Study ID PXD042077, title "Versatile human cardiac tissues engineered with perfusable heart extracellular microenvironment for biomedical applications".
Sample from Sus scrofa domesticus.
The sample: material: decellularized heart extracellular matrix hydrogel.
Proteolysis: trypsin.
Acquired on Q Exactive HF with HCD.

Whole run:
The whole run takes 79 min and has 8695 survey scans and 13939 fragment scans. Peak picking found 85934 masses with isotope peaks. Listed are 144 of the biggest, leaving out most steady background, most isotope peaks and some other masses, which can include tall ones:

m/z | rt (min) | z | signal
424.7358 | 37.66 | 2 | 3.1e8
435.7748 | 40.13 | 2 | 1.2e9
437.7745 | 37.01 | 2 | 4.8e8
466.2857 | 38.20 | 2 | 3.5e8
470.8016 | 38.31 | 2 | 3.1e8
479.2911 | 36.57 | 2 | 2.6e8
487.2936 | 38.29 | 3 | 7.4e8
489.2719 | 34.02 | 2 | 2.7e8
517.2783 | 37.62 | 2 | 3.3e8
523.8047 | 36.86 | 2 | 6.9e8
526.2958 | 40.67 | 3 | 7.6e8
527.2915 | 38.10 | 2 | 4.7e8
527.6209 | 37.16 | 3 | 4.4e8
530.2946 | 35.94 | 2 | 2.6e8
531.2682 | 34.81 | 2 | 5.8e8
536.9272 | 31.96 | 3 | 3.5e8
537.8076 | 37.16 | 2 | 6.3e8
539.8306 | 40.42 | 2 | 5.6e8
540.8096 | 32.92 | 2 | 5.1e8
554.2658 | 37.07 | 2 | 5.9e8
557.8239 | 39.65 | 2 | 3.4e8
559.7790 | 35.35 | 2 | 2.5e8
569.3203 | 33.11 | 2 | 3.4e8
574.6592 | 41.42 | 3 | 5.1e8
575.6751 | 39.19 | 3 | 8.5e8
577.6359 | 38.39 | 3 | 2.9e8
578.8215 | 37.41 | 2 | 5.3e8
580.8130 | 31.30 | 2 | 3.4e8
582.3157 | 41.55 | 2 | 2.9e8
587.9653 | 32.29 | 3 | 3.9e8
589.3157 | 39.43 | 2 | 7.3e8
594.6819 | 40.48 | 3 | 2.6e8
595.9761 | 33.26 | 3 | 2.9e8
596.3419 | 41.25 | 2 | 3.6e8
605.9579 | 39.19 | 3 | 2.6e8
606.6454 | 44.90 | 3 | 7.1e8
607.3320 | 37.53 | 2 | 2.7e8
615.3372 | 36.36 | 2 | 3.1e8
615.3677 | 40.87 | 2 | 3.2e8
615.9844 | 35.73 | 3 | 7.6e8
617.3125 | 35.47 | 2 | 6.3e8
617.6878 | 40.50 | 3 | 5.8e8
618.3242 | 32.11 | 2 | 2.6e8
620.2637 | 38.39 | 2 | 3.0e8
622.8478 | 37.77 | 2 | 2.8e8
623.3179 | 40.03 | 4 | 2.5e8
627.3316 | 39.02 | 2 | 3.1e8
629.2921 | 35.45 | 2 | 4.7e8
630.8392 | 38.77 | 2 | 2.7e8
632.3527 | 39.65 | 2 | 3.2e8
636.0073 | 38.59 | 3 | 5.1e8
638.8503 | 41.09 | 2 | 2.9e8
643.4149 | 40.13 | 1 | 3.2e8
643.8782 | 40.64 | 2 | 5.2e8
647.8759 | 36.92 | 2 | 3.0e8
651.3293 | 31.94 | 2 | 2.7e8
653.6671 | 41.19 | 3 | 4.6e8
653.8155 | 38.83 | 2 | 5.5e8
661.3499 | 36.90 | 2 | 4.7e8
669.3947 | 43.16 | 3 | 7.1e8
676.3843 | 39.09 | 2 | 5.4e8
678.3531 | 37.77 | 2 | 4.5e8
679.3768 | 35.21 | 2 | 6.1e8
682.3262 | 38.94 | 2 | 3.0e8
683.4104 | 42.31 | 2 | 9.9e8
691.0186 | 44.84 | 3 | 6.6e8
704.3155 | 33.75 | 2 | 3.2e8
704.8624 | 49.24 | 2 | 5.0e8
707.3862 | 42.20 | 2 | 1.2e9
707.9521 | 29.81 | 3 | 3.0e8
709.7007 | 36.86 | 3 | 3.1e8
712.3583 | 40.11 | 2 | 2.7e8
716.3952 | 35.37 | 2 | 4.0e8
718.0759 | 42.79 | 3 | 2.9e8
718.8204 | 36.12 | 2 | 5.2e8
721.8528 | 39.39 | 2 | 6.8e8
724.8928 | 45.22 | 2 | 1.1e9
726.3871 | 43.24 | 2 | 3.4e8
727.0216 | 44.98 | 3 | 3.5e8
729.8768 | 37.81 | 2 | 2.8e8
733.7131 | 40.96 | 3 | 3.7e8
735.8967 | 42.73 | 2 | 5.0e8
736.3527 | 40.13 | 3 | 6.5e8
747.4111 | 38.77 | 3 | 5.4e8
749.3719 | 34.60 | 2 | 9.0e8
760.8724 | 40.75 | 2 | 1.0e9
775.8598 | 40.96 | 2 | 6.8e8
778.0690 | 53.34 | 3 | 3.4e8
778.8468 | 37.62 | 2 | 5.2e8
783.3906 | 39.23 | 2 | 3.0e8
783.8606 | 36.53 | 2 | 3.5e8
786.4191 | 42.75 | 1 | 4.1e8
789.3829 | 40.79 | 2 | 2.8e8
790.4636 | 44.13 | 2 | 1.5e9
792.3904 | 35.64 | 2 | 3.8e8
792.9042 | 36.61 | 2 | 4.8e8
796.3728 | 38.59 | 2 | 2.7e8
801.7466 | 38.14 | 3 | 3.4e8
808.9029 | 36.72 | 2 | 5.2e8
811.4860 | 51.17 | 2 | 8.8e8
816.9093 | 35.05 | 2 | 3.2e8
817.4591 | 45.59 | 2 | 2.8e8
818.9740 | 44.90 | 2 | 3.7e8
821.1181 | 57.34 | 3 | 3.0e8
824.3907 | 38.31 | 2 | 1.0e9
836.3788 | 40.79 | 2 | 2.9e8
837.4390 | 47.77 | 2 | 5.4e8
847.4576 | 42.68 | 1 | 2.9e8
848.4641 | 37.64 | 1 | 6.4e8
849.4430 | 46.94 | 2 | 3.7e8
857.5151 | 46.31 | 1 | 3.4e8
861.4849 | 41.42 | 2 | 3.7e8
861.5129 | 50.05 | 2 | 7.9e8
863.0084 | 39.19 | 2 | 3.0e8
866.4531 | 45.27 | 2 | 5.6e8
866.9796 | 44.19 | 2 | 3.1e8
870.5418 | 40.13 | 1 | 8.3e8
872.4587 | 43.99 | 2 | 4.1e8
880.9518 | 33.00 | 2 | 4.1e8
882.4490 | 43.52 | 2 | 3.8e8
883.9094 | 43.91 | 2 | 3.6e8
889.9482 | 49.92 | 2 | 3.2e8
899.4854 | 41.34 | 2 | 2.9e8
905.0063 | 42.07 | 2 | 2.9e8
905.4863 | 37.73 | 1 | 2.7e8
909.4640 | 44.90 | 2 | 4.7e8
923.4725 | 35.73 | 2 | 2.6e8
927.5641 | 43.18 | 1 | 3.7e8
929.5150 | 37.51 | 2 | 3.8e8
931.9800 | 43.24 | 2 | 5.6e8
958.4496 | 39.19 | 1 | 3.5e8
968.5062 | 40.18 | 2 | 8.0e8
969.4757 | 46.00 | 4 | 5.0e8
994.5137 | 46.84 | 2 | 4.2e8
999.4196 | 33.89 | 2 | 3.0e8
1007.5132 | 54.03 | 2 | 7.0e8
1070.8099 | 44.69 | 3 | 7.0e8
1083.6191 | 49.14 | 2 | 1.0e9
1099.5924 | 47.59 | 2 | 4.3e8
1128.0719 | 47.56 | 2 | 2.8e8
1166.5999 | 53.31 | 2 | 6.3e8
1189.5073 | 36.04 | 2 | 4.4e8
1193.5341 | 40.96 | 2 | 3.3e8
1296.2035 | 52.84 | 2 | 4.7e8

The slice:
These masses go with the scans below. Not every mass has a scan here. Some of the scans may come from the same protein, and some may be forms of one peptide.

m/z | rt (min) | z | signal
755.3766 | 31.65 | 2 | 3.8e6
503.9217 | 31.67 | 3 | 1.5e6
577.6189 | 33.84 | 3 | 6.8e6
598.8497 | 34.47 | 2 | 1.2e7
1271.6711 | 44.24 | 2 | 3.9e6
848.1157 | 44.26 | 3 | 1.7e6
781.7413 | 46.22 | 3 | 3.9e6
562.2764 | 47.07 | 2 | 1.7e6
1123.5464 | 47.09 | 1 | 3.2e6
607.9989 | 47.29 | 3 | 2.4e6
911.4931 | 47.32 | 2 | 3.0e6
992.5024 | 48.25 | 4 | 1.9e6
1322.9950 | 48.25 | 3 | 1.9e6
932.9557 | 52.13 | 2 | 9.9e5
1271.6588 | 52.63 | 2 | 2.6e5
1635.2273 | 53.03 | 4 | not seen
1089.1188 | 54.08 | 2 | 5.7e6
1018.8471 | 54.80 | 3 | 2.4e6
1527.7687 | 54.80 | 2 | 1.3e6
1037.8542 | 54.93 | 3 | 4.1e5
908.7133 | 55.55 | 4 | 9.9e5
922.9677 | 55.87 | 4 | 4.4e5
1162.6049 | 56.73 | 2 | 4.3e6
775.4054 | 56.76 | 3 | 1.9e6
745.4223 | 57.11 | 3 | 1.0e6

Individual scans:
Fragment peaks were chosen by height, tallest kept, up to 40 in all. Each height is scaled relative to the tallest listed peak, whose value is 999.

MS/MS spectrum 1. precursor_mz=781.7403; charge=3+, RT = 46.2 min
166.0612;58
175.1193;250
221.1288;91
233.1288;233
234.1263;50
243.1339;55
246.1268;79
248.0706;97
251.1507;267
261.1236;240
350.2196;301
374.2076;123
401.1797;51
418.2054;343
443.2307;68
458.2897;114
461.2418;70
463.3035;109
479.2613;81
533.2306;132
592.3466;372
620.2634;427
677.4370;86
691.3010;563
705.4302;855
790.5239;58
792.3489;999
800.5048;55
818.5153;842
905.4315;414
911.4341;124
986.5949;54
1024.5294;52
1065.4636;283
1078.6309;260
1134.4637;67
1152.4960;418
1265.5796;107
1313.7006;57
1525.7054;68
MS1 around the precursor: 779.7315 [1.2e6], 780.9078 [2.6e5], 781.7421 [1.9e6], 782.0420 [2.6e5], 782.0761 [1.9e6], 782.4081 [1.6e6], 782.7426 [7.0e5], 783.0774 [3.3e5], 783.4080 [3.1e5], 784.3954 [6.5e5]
Best candidate: IHVLEILPYLSC[Carbamidomethyl]LTASDQDR (prob. 99%)
Source protein: Mitochondrial antiviral-signaling protein (G8HUY6)
Peaks accounted for:
792.3489,y7
705.4302,b6
818.5153,b7
691.3010,y6
620.2634,y5
1152.4960,y10
905.4315,y8
592.3466,b5
418.2054,y3
350.2196,b3
1065.4636,y9
251.1507,b2
1078.6309,b9
175.1193,y1
261.1236,internal PY
233.1288,internal PY-CO
533.2306,y4
374.2076,internal LPY
458.2897,b8^2+
463.3035,b4
1265.5796,y11
248.0706,internal SC[Carbamidomethyl]
677.4370,a6
479.2613,internal HVLE
461.2418,internal PYLS
1525.7054,y13
790.5239,a7
800.5048,b7-H2O
243.1339,internal LE
401.1797,y3-NH3

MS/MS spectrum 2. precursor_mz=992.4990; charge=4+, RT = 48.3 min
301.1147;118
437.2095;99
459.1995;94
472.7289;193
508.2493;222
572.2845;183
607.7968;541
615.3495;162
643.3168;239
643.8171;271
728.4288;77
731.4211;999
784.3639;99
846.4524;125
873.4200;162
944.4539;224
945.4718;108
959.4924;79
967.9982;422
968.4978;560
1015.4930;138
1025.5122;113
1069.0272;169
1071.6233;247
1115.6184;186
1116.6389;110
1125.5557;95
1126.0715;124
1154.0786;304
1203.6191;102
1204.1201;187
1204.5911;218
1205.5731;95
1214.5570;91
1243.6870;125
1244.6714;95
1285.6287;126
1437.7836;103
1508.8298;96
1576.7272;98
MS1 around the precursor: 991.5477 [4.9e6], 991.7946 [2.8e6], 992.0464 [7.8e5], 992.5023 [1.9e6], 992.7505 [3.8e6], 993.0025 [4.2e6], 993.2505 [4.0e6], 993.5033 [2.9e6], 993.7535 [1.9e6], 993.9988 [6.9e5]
Best candidate: [Carbamidomethyl]-ALC[Carbamidomethyl]GLTEAAAQAAYLVGISDPNSQAGHQGLVDPIQFAR (prob. 30%)
Source protein: Talin 2 (TLN2, A0A8D1AWZ4), if the peptide is right
Peaks accounted for:
731.4211,y6
968.4978,y18^2+ 13C
967.9982,y18^2+
1154.0786,y22^2+
944.4539,b9
1204.1201,y23^2+ 13C
1115.6184,y10
572.2845,b5
1069.0272,y20^2+
873.4200,b8
1015.4930,b10
1285.6287,b13
846.4524,y7
1243.6870,y11
1025.5122,y19^2+
1437.7836,y13
1203.6191,y23^2+
784.3639,b7-H2O
1125.5557,y21^2+
459.1995,b4
959.4924,y18-NH3^2+

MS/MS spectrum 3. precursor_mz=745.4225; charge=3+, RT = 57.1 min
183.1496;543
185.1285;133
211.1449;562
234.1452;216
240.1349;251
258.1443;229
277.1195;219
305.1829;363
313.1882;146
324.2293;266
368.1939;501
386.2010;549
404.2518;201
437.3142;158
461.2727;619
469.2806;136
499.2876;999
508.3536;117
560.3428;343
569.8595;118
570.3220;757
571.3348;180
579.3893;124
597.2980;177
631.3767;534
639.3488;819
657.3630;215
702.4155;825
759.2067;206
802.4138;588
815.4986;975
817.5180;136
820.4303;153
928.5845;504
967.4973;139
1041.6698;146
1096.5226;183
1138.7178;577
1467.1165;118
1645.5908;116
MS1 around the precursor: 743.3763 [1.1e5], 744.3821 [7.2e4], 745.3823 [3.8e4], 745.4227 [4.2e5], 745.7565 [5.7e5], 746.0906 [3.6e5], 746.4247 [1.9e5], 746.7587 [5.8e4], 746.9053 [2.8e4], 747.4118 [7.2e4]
Best candidate: [Carbamidomethyl]-VTQLASYFEPLILAAVGVASK (prob. 75%)
Source protein: Talin 2 (TLN2, A0A8D1AWZ4), if the peptide is right
Peaks accounted for:
499.2876,b4
815.4986,y9
702.4155,y8
639.3488,b6-H2O
570.3220,b5
461.2727,y5
802.4138,b7-H2O
1138.7178,y12
211.1449,internal PL
386.2010,b3
183.1496,internal PL-CO
631.3767,y7
928.5845,y10
368.1939,b3-H2O
305.1829,y3
560.3428,y6
324.2293,internal PLI
240.1349,b2-H2O
258.1443,b2
277.1195,internal FE
234.1452,y2
657.3630,b6
404.2518,y4
1096.5226,b9
437.3142,internal PLIL
820.4303,b7
313.1882,internal QLA
1041.6698,y11
967.4973,b8
185.1285,internal LA
579.3893,internal PLILAA
569.8595,y12^2+
508.3536,internal PLILA

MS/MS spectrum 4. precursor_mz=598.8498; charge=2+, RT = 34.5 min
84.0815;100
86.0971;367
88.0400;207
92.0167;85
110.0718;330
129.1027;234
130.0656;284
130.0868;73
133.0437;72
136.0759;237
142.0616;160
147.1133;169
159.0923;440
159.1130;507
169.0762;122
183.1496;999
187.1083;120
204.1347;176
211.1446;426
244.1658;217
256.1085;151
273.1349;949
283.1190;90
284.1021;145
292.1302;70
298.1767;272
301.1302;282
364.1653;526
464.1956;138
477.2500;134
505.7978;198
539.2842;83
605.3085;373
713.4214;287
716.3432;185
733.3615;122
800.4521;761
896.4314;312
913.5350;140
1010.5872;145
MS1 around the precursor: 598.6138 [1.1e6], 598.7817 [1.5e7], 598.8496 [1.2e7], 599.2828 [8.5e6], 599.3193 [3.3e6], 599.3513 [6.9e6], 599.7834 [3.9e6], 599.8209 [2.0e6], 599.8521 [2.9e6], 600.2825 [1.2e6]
Best candidate: SVPISPSLTAPK (prob. 99%)
Source protein: Nascent polypeptide associated complex subunit alpha (A0A8D2C507)
Peaks accounted for:
800.4521,y8
159.1130,a2
86.0971,immonium L/I
713.4214,y7
298.1767,y3-NH3
129.1027,y1-H2O
244.1658,y2
505.7978,y10^2+
147.1133,y1
1010.5872,y10
913.5350,y9
187.1083,b2
84.0815,immonium K-NH3
130.0868,y1-NH3
Probable co-eluting peptide: NWYQGAIC[Carbamidomethyl]GK (2+, m/z 598.78): y2 204.1347, b2 301.1302, y3 364.1653, b3 464.1956, y4 477.2500, y6 605.3085, y8 896.4314

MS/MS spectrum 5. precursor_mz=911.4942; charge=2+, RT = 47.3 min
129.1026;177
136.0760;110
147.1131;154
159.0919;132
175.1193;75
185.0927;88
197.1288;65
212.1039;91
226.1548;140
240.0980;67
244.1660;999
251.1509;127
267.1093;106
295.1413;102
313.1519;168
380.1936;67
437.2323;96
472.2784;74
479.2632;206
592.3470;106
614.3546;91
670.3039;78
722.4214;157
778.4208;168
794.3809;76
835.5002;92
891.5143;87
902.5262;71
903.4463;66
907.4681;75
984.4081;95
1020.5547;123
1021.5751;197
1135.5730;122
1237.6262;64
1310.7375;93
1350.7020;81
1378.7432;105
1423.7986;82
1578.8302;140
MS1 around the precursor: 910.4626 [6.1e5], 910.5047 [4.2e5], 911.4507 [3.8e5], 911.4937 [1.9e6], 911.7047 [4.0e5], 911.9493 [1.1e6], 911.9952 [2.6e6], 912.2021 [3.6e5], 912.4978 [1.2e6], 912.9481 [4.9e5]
Best candidate: AGTTLDEIWLHILDPK (prob. 99%)
Source protein: Myomesin-3 (MYOM3, A0A4X1VWS4)
Peaks accounted for:
244.1660,y2
479.2632,internal HILD
1021.5751,y8
129.1026,y1-H2O
313.1519,b4-H2O
722.4214,y6
147.1131,y1
226.1548,y2-H2O
1578.8302,b14
159.0919,immonium W
251.1509,internal LH
1378.7432,y11
437.2323,internal WLH
835.5002,y7
212.1039,b3-H2O
1350.7020,b12
670.3039,b7-H2O
472.2784,y4
1237.6262,b11

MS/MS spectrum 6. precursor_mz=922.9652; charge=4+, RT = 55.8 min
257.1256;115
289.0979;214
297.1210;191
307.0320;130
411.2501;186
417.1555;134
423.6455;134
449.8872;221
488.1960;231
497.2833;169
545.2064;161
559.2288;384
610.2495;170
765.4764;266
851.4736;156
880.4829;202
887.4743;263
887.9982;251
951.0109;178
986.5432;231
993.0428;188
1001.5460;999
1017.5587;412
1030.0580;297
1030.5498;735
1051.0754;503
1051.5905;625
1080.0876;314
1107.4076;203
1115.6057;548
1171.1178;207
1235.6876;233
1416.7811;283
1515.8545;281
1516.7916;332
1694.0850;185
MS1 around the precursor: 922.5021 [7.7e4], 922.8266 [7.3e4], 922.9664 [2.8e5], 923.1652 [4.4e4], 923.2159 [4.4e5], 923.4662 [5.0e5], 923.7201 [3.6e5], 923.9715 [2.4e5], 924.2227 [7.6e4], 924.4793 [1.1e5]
Best candidate: [Carbamidomethyl]-AC[Carbamidomethyl]QAATDDSELLQQVSAAASVVSQALHDLLQHVR (prob. 40%)
Source protein: Talin 2 (TLN2, A0A8D1AWZ4), if the peptide is right
Peaks accounted for:
1001.5460,y19^2+
1051.0754,y20^2+
1017.5587,y8
559.2288,b5
1416.7811,y12
1515.8545,y13
765.4764,y6
1235.6876,y23^2+
488.1960,b4
289.0979,b2
880.4829,y7
993.0428,y19-NH3^2+
411.2501,y3
851.4736,y15^2+
417.1555,b3
257.1256,internal QQ

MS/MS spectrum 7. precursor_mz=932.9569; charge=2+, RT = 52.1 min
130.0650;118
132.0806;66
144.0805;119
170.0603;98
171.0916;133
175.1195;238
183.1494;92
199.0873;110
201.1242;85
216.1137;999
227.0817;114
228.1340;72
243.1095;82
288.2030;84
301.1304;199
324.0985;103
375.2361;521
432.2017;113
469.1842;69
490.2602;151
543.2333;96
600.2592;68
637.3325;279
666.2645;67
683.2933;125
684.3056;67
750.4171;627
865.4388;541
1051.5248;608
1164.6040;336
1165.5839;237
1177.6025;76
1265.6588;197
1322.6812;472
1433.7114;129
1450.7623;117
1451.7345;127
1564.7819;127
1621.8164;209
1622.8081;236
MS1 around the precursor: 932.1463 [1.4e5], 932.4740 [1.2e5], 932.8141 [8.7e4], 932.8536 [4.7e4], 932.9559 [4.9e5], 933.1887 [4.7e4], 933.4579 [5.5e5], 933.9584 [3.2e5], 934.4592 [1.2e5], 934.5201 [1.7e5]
Best candidate: [Carbamidomethyl]-WGNQGTLWDLFDSLR (prob. 80%)
Source protein: Mitochondrial antiviral-signaling protein (G8HUY6), if the peptide is right
Peaks accounted for:
216.1137,a1
750.4171,y6
1051.5248,y8
865.4388,y7
375.2361,y3
1322.6812,y11
1164.6040,y9
637.3325,y5
175.1195,y1
1622.8081,y14 13C
1621.8164,y14
301.1304,b2
1265.6588,y10
490.2602,y4
1433.7114,y12-NH3
1564.7819,y13
683.2933,b6-H2O
543.2333,b4
201.1242,internal SL
288.2030,y2
243.1095,internal NQ
600.2592,b5

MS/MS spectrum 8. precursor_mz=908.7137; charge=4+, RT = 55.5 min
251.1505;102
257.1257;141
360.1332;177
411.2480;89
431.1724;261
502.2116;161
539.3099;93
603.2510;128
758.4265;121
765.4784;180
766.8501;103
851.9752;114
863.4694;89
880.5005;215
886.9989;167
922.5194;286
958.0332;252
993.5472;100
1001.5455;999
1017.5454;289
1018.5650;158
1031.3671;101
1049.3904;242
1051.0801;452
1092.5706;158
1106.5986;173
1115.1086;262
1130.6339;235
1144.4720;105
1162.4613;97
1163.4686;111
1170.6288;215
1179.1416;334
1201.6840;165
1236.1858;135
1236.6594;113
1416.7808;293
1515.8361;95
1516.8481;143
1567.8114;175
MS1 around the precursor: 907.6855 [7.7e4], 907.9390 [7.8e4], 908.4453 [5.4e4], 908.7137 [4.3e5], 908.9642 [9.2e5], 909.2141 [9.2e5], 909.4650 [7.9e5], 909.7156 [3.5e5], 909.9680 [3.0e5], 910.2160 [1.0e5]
Best candidate: AC[Carbamidomethyl]QAATDDSELLQQVSAAASVVSQALHDLLQHVR (prob. 99%)
Source protein: Talin 2 (TLN2, A0A8D1AWZ4)
Peaks accounted for:
1001.5455,y19^2+
1051.0801,y20^2+
1179.1416,y22^2+
1416.7808,y12
1017.5454,y8
922.5194,y17^2+
1115.1086,y21^2+
431.1724,b4
958.0332,y18^2+
1049.3904,b10
1130.6339,y9
1170.6288,y22-NH3^2+
880.5005,y7
765.4784,y6
360.1332,b3
1106.5986,y21-NH3^2+
886.9989,y16^2+
1201.6840,y10
502.2116,b5
1516.8481,y13 13C
257.1257,internal QQ
603.2510,b6
758.4265,y13^2+
1163.4686,b11 13C
1144.4720,b11-H2O
251.1505,internal LH
1031.3671,b10-H2O
1162.4613,b11
1515.8361,y13
539.3099,y4
411.2480,y3
863.4694,y7-NH3

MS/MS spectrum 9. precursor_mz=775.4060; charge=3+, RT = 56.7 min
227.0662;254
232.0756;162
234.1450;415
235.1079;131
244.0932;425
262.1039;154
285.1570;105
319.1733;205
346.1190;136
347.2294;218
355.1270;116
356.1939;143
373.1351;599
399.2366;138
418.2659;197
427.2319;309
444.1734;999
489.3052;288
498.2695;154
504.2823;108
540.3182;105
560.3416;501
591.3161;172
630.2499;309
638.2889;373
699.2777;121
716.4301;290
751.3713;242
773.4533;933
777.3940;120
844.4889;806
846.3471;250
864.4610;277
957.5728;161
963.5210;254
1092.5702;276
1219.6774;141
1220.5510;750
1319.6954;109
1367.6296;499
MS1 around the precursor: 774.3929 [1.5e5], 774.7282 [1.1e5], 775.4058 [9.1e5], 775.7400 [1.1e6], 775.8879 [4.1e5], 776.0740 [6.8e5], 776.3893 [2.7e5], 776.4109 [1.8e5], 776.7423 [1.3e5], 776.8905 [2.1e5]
Best candidate: [Acetyl]-SDQAWSFLKDFLAGGVAAAISK (prob. 99%)
Source protein: ADP/ATP translocase (SLC25A4, A0A4X1VRN7)
Peaks accounted for:
444.1734,b4
773.4533,y9
844.4889,y10
1220.5510,b10
373.1351,b3
560.3416,y6
1367.6296,b11
244.0932,internal DQ
234.1450,y2
630.2499,b5
716.4301,y8
489.3052,y5
227.0662,b2-H2O
846.3471,b7-H2O
347.2294,y3
418.2659,y4
957.5728,y11
1219.6774,y13
235.1079,internal SF
699.2777,b6-H2O
355.1270,b3-H2O
504.2823,internal FLKD
285.1570,internal AGGV
Probable co-eluting peptide: AC[Carbamidomethyl]NLEVILGFDGSR (2+, m/z 775.89): b2 232.0756, y3 319.1733, b3 346.1190, y6 638.2889, y7 751.3713, y8 864.4610, y9 963.5210, y10 1092.5702, y12 1319.6954

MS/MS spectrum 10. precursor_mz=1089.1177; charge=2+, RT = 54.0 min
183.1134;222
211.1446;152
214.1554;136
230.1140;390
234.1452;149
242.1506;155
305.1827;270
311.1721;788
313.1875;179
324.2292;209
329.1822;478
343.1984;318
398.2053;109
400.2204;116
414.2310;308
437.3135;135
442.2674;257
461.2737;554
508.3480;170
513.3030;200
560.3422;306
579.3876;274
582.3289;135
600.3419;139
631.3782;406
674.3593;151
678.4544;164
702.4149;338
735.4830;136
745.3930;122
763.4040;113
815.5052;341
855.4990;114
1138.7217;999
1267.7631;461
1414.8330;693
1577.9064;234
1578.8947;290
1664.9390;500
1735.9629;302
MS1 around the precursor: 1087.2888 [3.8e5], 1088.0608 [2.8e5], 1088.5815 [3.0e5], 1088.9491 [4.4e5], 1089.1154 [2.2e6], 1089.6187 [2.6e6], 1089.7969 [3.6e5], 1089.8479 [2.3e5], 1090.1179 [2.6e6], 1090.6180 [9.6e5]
Best candidate: VTQLASYFEPLILAAVGVASK (prob. 99%)
Source protein: Talin 2 (TLN2, A0A8D1AWZ4)
Peaks accounted for:
1138.7217,y12
311.1721,b3-H2O
1414.8330,y14
461.2737,y5
1664.9390,y16
329.1822,b3
1267.7631,y13
631.3782,y7
230.1140,internal TQ
815.5052,y9
702.4149,y8
343.1984,internal TQL
560.3422,y6
1735.9629,y17
579.3876,internal PLILAA
305.1827,y3
442.2674,b4
1577.9064,y15
183.1134,b2-H2O
324.2292,internal PLI
513.3030,b5
313.1875,internal QLA
508.3480,internal PLILA
242.1506,internal QL
211.1446,internal PL
234.1452,y2
600.3419,b6
214.1554,internal QL-CO
437.3135,internal PLIL
582.3289,b6-H2O
745.3930,b7-H2O
400.2204,internal QLAS
763.4040,b7

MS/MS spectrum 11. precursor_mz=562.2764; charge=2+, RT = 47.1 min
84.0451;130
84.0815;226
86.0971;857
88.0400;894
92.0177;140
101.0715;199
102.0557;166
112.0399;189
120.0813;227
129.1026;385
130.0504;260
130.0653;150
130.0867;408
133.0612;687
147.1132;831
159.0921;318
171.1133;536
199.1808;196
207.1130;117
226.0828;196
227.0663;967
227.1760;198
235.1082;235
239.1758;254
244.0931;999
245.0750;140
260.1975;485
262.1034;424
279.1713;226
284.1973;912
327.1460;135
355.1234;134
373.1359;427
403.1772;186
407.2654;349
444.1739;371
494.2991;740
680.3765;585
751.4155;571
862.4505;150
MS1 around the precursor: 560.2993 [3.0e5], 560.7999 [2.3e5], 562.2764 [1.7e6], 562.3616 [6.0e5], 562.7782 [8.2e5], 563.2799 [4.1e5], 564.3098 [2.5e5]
Best candidate: [Acetyl]-SDQAWSFLK (prob. 99%)
Source protein: ADP/ATP translocase (SLC25A4, A0A4X1VRN7)
Peaks accounted for:
244.0931,internal DQ
227.0663,b2-H2O
88.0400,immonium D
86.0971,immonium L/I
147.1132,y1
494.2991,y4
680.3765,y5
751.4155,y6
260.1975,y2
373.1359,b3
130.0867,y1-NH3
129.1026,y1-H2O
444.1739,b4
407.2654,y3
159.0921,immonium W
130.0504,b1
235.1082,internal SF
120.0813,immonium F
84.0815,immonium K-NH3
101.0715,immonium Q
102.0557,a1
862.4505,y7-NH3
245.0750,b2
355.1234,b3-H2O
84.0451,immonium Q-NH3
207.1130,internal SF-CO

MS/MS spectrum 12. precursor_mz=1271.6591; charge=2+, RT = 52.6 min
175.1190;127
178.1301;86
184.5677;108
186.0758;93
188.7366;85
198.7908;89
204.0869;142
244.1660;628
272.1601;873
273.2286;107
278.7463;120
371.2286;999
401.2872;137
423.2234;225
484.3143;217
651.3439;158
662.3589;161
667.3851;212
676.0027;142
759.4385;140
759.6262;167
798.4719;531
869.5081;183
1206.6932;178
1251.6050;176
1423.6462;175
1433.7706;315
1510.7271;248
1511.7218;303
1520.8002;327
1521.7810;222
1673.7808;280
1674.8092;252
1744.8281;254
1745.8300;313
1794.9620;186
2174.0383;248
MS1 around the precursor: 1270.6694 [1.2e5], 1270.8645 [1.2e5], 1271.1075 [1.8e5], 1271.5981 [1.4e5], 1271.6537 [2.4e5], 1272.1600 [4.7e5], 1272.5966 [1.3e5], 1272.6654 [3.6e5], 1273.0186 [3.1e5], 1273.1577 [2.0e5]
Best candidate: [Carbamidomethyl]-TLVLSNLAYSATEETLQEVFEK (prob. 40%)
Source protein: Nucleolin (A0A480E602), if the peptide is right
Peaks accounted for:
371.2286,b3
272.1601,b2
244.1660,a2
798.4719,b7
1745.8300,y15 13C
1511.7218,y13 13C
1673.7808,y14
1744.8281,y15
1510.7271,y13
423.2234,y3
484.3143,b4
869.5081,b8
1251.6050,y10

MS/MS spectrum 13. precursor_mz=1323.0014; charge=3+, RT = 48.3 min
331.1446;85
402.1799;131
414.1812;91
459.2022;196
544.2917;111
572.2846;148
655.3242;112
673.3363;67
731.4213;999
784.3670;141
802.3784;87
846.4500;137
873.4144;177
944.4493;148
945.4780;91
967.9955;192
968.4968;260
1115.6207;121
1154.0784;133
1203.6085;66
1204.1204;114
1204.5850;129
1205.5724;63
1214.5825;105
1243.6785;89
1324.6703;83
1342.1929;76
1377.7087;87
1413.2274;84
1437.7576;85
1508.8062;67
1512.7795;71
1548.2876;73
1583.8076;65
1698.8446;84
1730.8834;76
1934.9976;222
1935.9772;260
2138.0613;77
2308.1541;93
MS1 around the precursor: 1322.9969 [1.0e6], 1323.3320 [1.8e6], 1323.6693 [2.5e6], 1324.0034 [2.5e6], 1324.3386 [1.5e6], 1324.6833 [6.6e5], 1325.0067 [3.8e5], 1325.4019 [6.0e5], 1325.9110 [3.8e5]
Best candidate: [Carbamidomethyl]-ALC[Carbamidomethyl]GLTEAAAQAAYLVGISDPNSQAGHQGLVDPIQFAR (prob. 40%)
Source protein: Talin 2 (TLN2, A0A8D1AWZ4), if the peptide is right
Peaks accounted for:
731.4213,y6
968.4968,y18^2+ 13C
1934.9976,y18
459.2022,b4
967.9955,y18^2+
873.4144,b8
572.2846,b5
944.4493,b9
784.3670,b7-H2O
846.4500,y7
1154.0784,y22^2+
402.1799,b3
1115.6207,y10
1204.1204,y23^2+ 13C
655.3242,b6-H2O
544.2917,a5
1214.5825,b12
1243.6785,y11
802.3784,b7
331.1446,internal LC[Carbamidomethyl]G
1437.7576,y13
1508.8062,y14
673.3363,b6
1203.6085,y23^2+

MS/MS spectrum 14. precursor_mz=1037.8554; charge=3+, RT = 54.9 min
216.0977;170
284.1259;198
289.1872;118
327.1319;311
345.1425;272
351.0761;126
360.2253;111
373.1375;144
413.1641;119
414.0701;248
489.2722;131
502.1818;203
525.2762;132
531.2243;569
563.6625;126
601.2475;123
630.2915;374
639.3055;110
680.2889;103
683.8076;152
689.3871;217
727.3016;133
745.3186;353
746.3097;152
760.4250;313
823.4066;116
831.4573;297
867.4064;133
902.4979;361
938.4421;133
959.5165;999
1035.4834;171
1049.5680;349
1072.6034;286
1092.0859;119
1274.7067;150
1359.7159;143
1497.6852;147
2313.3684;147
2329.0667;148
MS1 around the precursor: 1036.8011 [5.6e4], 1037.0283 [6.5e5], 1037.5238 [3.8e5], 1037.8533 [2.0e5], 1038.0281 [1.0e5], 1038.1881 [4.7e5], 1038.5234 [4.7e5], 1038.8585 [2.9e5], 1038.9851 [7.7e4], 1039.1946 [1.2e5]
Best candidate: [Carbamidomethyl]-GTEWVDPEDPTVIAETELLGAAASIEAAAK (prob. 40%)
Source protein: Talin 2 (TLN2, A0A8D1AWZ4), if the peptide is right
Peaks accounted for:
959.5165,y11
531.2243,b4
630.2915,b5
902.4979,y10
745.3186,b6
760.4250,y8
327.1319,b3-H2O
831.4573,y9
1072.6034,y12
345.1425,b3
689.3871,y7
216.0977,b2
727.3016,b6-H2O
489.2722,y5
289.1872,y3
360.2253,y4
639.3055,internal PEDPTV

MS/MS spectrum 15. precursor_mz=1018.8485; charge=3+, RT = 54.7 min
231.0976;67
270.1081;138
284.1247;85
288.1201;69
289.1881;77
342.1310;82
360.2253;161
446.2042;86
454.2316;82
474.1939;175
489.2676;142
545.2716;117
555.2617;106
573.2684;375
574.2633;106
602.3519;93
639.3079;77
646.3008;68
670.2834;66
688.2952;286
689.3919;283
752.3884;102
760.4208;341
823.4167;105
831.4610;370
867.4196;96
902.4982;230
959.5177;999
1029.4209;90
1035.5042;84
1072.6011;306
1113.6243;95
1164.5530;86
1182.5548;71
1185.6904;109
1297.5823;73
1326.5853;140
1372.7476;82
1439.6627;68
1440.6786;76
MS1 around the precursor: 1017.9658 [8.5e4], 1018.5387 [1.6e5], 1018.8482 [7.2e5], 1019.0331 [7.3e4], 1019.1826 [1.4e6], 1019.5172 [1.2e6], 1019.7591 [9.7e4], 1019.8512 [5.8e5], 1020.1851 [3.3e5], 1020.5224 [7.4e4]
Best candidate: GTEWVDPEDPTVIAETELLGAAASIEAAAK (prob. 99%)
Source protein: Talin 2 (TLN2, A0A8D1AWZ4)
Peaks accounted for:
959.5177,y11
573.2684,b5
831.4610,y9
760.4208,y8
1072.6011,y12
688.2952,b6
902.4982,y10
360.2253,y4
489.2676,y5
1326.5853,b12
270.1081,b3-H2O
545.2716,a5
1185.6904,y13
555.2617,b5-H2O
602.3519,y6
1029.4209,b9
342.1310,internal DPE
289.1881,y3
1440.6786,b13 13C
288.1201,b3
1439.6627,b13
231.0976,internal TE
670.2834,b6-H2O

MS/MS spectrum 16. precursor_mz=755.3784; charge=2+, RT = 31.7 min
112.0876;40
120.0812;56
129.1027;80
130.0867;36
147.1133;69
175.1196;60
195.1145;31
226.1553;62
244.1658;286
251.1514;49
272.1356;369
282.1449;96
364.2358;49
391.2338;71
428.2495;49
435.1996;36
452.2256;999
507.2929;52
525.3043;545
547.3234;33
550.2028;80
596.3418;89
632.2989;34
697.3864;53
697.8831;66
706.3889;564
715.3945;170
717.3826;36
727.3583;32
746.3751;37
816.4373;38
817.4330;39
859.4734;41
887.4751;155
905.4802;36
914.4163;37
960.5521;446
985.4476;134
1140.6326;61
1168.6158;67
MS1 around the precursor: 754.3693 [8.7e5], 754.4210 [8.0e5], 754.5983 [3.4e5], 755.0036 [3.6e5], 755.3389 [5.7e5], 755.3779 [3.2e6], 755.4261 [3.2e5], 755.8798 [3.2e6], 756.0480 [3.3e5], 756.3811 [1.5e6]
Best candidate: RDPT[Phospho]PPAVAPPSPK (prob. 99%)
Source protein: Nascent polypeptide associated complex subunit alpha (A0A8D2C507)
Peaks accounted for:
452.2256,b4-H3PO4
706.3889,prec-H3PO4^2+
525.3043,y5
960.5521,y10
272.1356,b2
244.1658,y2
887.4751,b9-H3PO4
985.4476,b9
282.1449,internal PPS
596.3418,y6
550.2028,b4
129.1027,y1-H2O
147.1133,y1
1168.6158,b12-H3PO4
226.1553,y2-H2O
1140.6326,y12-H3PO4
507.2929,y5-H2O
428.2495,y4
112.0876,immonium R-NH3
816.4373,b8-H3PO4
914.4163,b8
746.3751,prec-H2O^2+
130.0867,y1-NH3
195.1145,internal PP

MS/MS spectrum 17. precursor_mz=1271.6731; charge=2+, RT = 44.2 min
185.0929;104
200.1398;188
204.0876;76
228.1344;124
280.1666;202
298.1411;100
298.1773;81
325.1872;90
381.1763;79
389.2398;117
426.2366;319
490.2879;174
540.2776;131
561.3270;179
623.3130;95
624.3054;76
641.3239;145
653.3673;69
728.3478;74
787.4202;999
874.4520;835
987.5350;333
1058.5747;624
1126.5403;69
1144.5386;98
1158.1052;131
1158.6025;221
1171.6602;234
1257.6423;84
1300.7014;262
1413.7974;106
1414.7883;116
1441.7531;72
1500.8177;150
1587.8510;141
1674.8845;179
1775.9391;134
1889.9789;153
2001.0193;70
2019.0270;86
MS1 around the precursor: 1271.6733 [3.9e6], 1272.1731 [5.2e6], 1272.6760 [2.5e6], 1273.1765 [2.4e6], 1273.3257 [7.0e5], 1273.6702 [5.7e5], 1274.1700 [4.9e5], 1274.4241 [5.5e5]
Best candidate: NLPSLQNTSSSLEIALSPEATLEK (prob. 99%)
Source protein: Nascent polypeptide associated complex subunit alpha (A0A8D2C507)
Peaks accounted for:
787.4202,y7
874.4520,y8
1058.5747,y10
987.5350,y9
426.2366,internal PSLQ
1300.7014,y12
1171.6602,y11
1158.6025,y22^2+ 13C
280.1666,internal LPS-H2O
200.1398,a2
561.3270,y5
1674.8845,y16
490.2879,y4
1889.9789,y18
1500.8177,y14
641.3239,internal PSLQNT
1587.8510,y15
1775.9391,y17
1158.1052,y22^2+
540.2776,internal PSLQN
228.1344,b2
389.2398,y3
1413.7974,y13
185.0929,internal PS
298.1411,internal PEA
325.1872,b3
298.1773,internal LPS
2001.0193,y19-NH3
653.3673,b6

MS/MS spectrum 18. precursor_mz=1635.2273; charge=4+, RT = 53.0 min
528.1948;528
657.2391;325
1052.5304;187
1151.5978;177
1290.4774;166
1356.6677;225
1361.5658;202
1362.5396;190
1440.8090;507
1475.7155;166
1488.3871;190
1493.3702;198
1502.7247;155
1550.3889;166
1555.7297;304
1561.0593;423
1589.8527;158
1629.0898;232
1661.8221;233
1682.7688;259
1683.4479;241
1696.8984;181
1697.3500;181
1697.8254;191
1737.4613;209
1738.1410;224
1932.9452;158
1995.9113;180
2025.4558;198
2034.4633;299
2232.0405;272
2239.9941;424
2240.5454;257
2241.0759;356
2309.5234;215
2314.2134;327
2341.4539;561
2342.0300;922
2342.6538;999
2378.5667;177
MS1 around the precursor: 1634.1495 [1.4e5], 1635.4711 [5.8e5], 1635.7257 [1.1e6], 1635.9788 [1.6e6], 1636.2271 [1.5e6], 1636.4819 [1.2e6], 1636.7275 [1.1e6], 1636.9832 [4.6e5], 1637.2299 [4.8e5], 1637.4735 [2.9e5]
Best candidate: not identified

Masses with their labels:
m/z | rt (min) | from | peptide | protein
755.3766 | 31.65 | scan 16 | RDPT[Phospho]PPAVAPPSPK | Nascent polypeptide associated complex subunit alpha (A0A8D2C507)
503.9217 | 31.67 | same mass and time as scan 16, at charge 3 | RDPT[Phospho]PPAVAPPSPK | Nascent polypeptide associated complex subunit alpha (A0A8D2C507)
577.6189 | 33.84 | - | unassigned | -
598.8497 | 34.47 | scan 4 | SVPISPSLTAPK | Nascent polypeptide associated complex subunit alpha (A0A8D2C507)
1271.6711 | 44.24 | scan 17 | NLPSLQNTSSSLEIALSPEATLEK | Nascent polypeptide associated complex subunit alpha (A0A8D2C507)
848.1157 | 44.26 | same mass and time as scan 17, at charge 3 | NLPSLQNTSSSLEIALSPEATLEK | Nascent polypeptide associated complex subunit alpha (A0A8D2C507)
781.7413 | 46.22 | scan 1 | IHVLEILPYLSC[Carbamidomethyl]LTASDQDR | Mitochondrial antiviral-signaling protein (G8HUY6)
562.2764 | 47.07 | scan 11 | [Acetyl]-SDQAWSFLK | SLC25A4
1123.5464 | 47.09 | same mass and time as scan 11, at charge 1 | [Acetyl]-SDQAWSFLK | SLC25A4
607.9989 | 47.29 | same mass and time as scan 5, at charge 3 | AGTTLDEIWLHILDPK | MYOM3
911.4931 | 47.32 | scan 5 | AGTTLDEIWLHILDPK | MYOM3
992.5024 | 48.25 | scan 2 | [Carbamidomethyl]-ALC[Carbamidomethyl]GLTEAAAQAAYLVGISDPNSQAGHQGLVDPIQFAR (only a guess) | TLN2, if the peptide is right
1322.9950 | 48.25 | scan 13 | [Carbamidomethyl]-ALC[Carbamidomethyl]GLTEAAAQAAYLVGISDPNSQAGHQGLVDPIQFAR (only a guess) | TLN2, if the peptide is right
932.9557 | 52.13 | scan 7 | [Carbamidomethyl]-WGNQGTLWDLFDSLR (uncertain) | Mitochondrial antiviral-signaling protein (G8HUY6), if the peptide is right
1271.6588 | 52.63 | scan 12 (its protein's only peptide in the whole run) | [Carbamidomethyl]-TLVLSNLAYSATEETLQEVFEK (only a guess) | Nucleolin (A0A480E602), if the peptide is right (rests on one peptide)
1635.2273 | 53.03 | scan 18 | unassigned | -
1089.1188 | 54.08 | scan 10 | VTQLASYFEPLILAAVGVASK | TLN2
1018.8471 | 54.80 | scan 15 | GTEWVDPEDPTVIAETELLGAAASIEAAAK | TLN2
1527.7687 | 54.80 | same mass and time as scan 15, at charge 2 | GTEWVDPEDPTVIAETELLGAAASIEAAAK | TLN2
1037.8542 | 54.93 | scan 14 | [Carbamidomethyl]-GTEWVDPEDPTVIAETELLGAAASIEAAAK (only a guess) | TLN2, if the peptide is right
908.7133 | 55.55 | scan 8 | AC[Carbamidomethyl]QAATDDSELLQQVSAAASVVSQALHDLLQHVR | TLN2
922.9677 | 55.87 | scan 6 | [Carbamidomethyl]-AC[Carbamidomethyl]QAATDDSELLQQVSAAASVVSQALHDLLQHVR (only a guess) | TLN2, if the peptide is right
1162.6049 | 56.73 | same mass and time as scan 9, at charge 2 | [Acetyl]-SDQAWSFLKDFLAGGVAAAISK | SLC25A4
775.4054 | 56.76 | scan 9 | [Acetyl]-SDQAWSFLKDFLAGGVAAAISK | SLC25A4
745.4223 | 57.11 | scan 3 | [Carbamidomethyl]-VTQLASYFEPLILAAVGVASK (uncertain) | TLN2, if the peptide is right

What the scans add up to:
- Scans 4, 16 and 17: 3 peptides of Nascent polypeptide associated complex subunit alpha (A0A8D2C507). These scans cover residues 521-556 and 988-1001 of its 1953 residues.
- Scans 8, 10 and 15: 3 peptides of Talin 2 (TLN2, A0A8D1AWZ4). These scans cover residues 756-789, 1733-1753 and 2293-2322 of its 2542 residues. Scans 2, 3, 6, 13 and 14 may belong here too.
- Scans 9 and 11: 2 peptides of ADP/ATP translocase (SLC25A4, A0A4X1VRN7). These scans cover residues 2-23 of its 298 residues.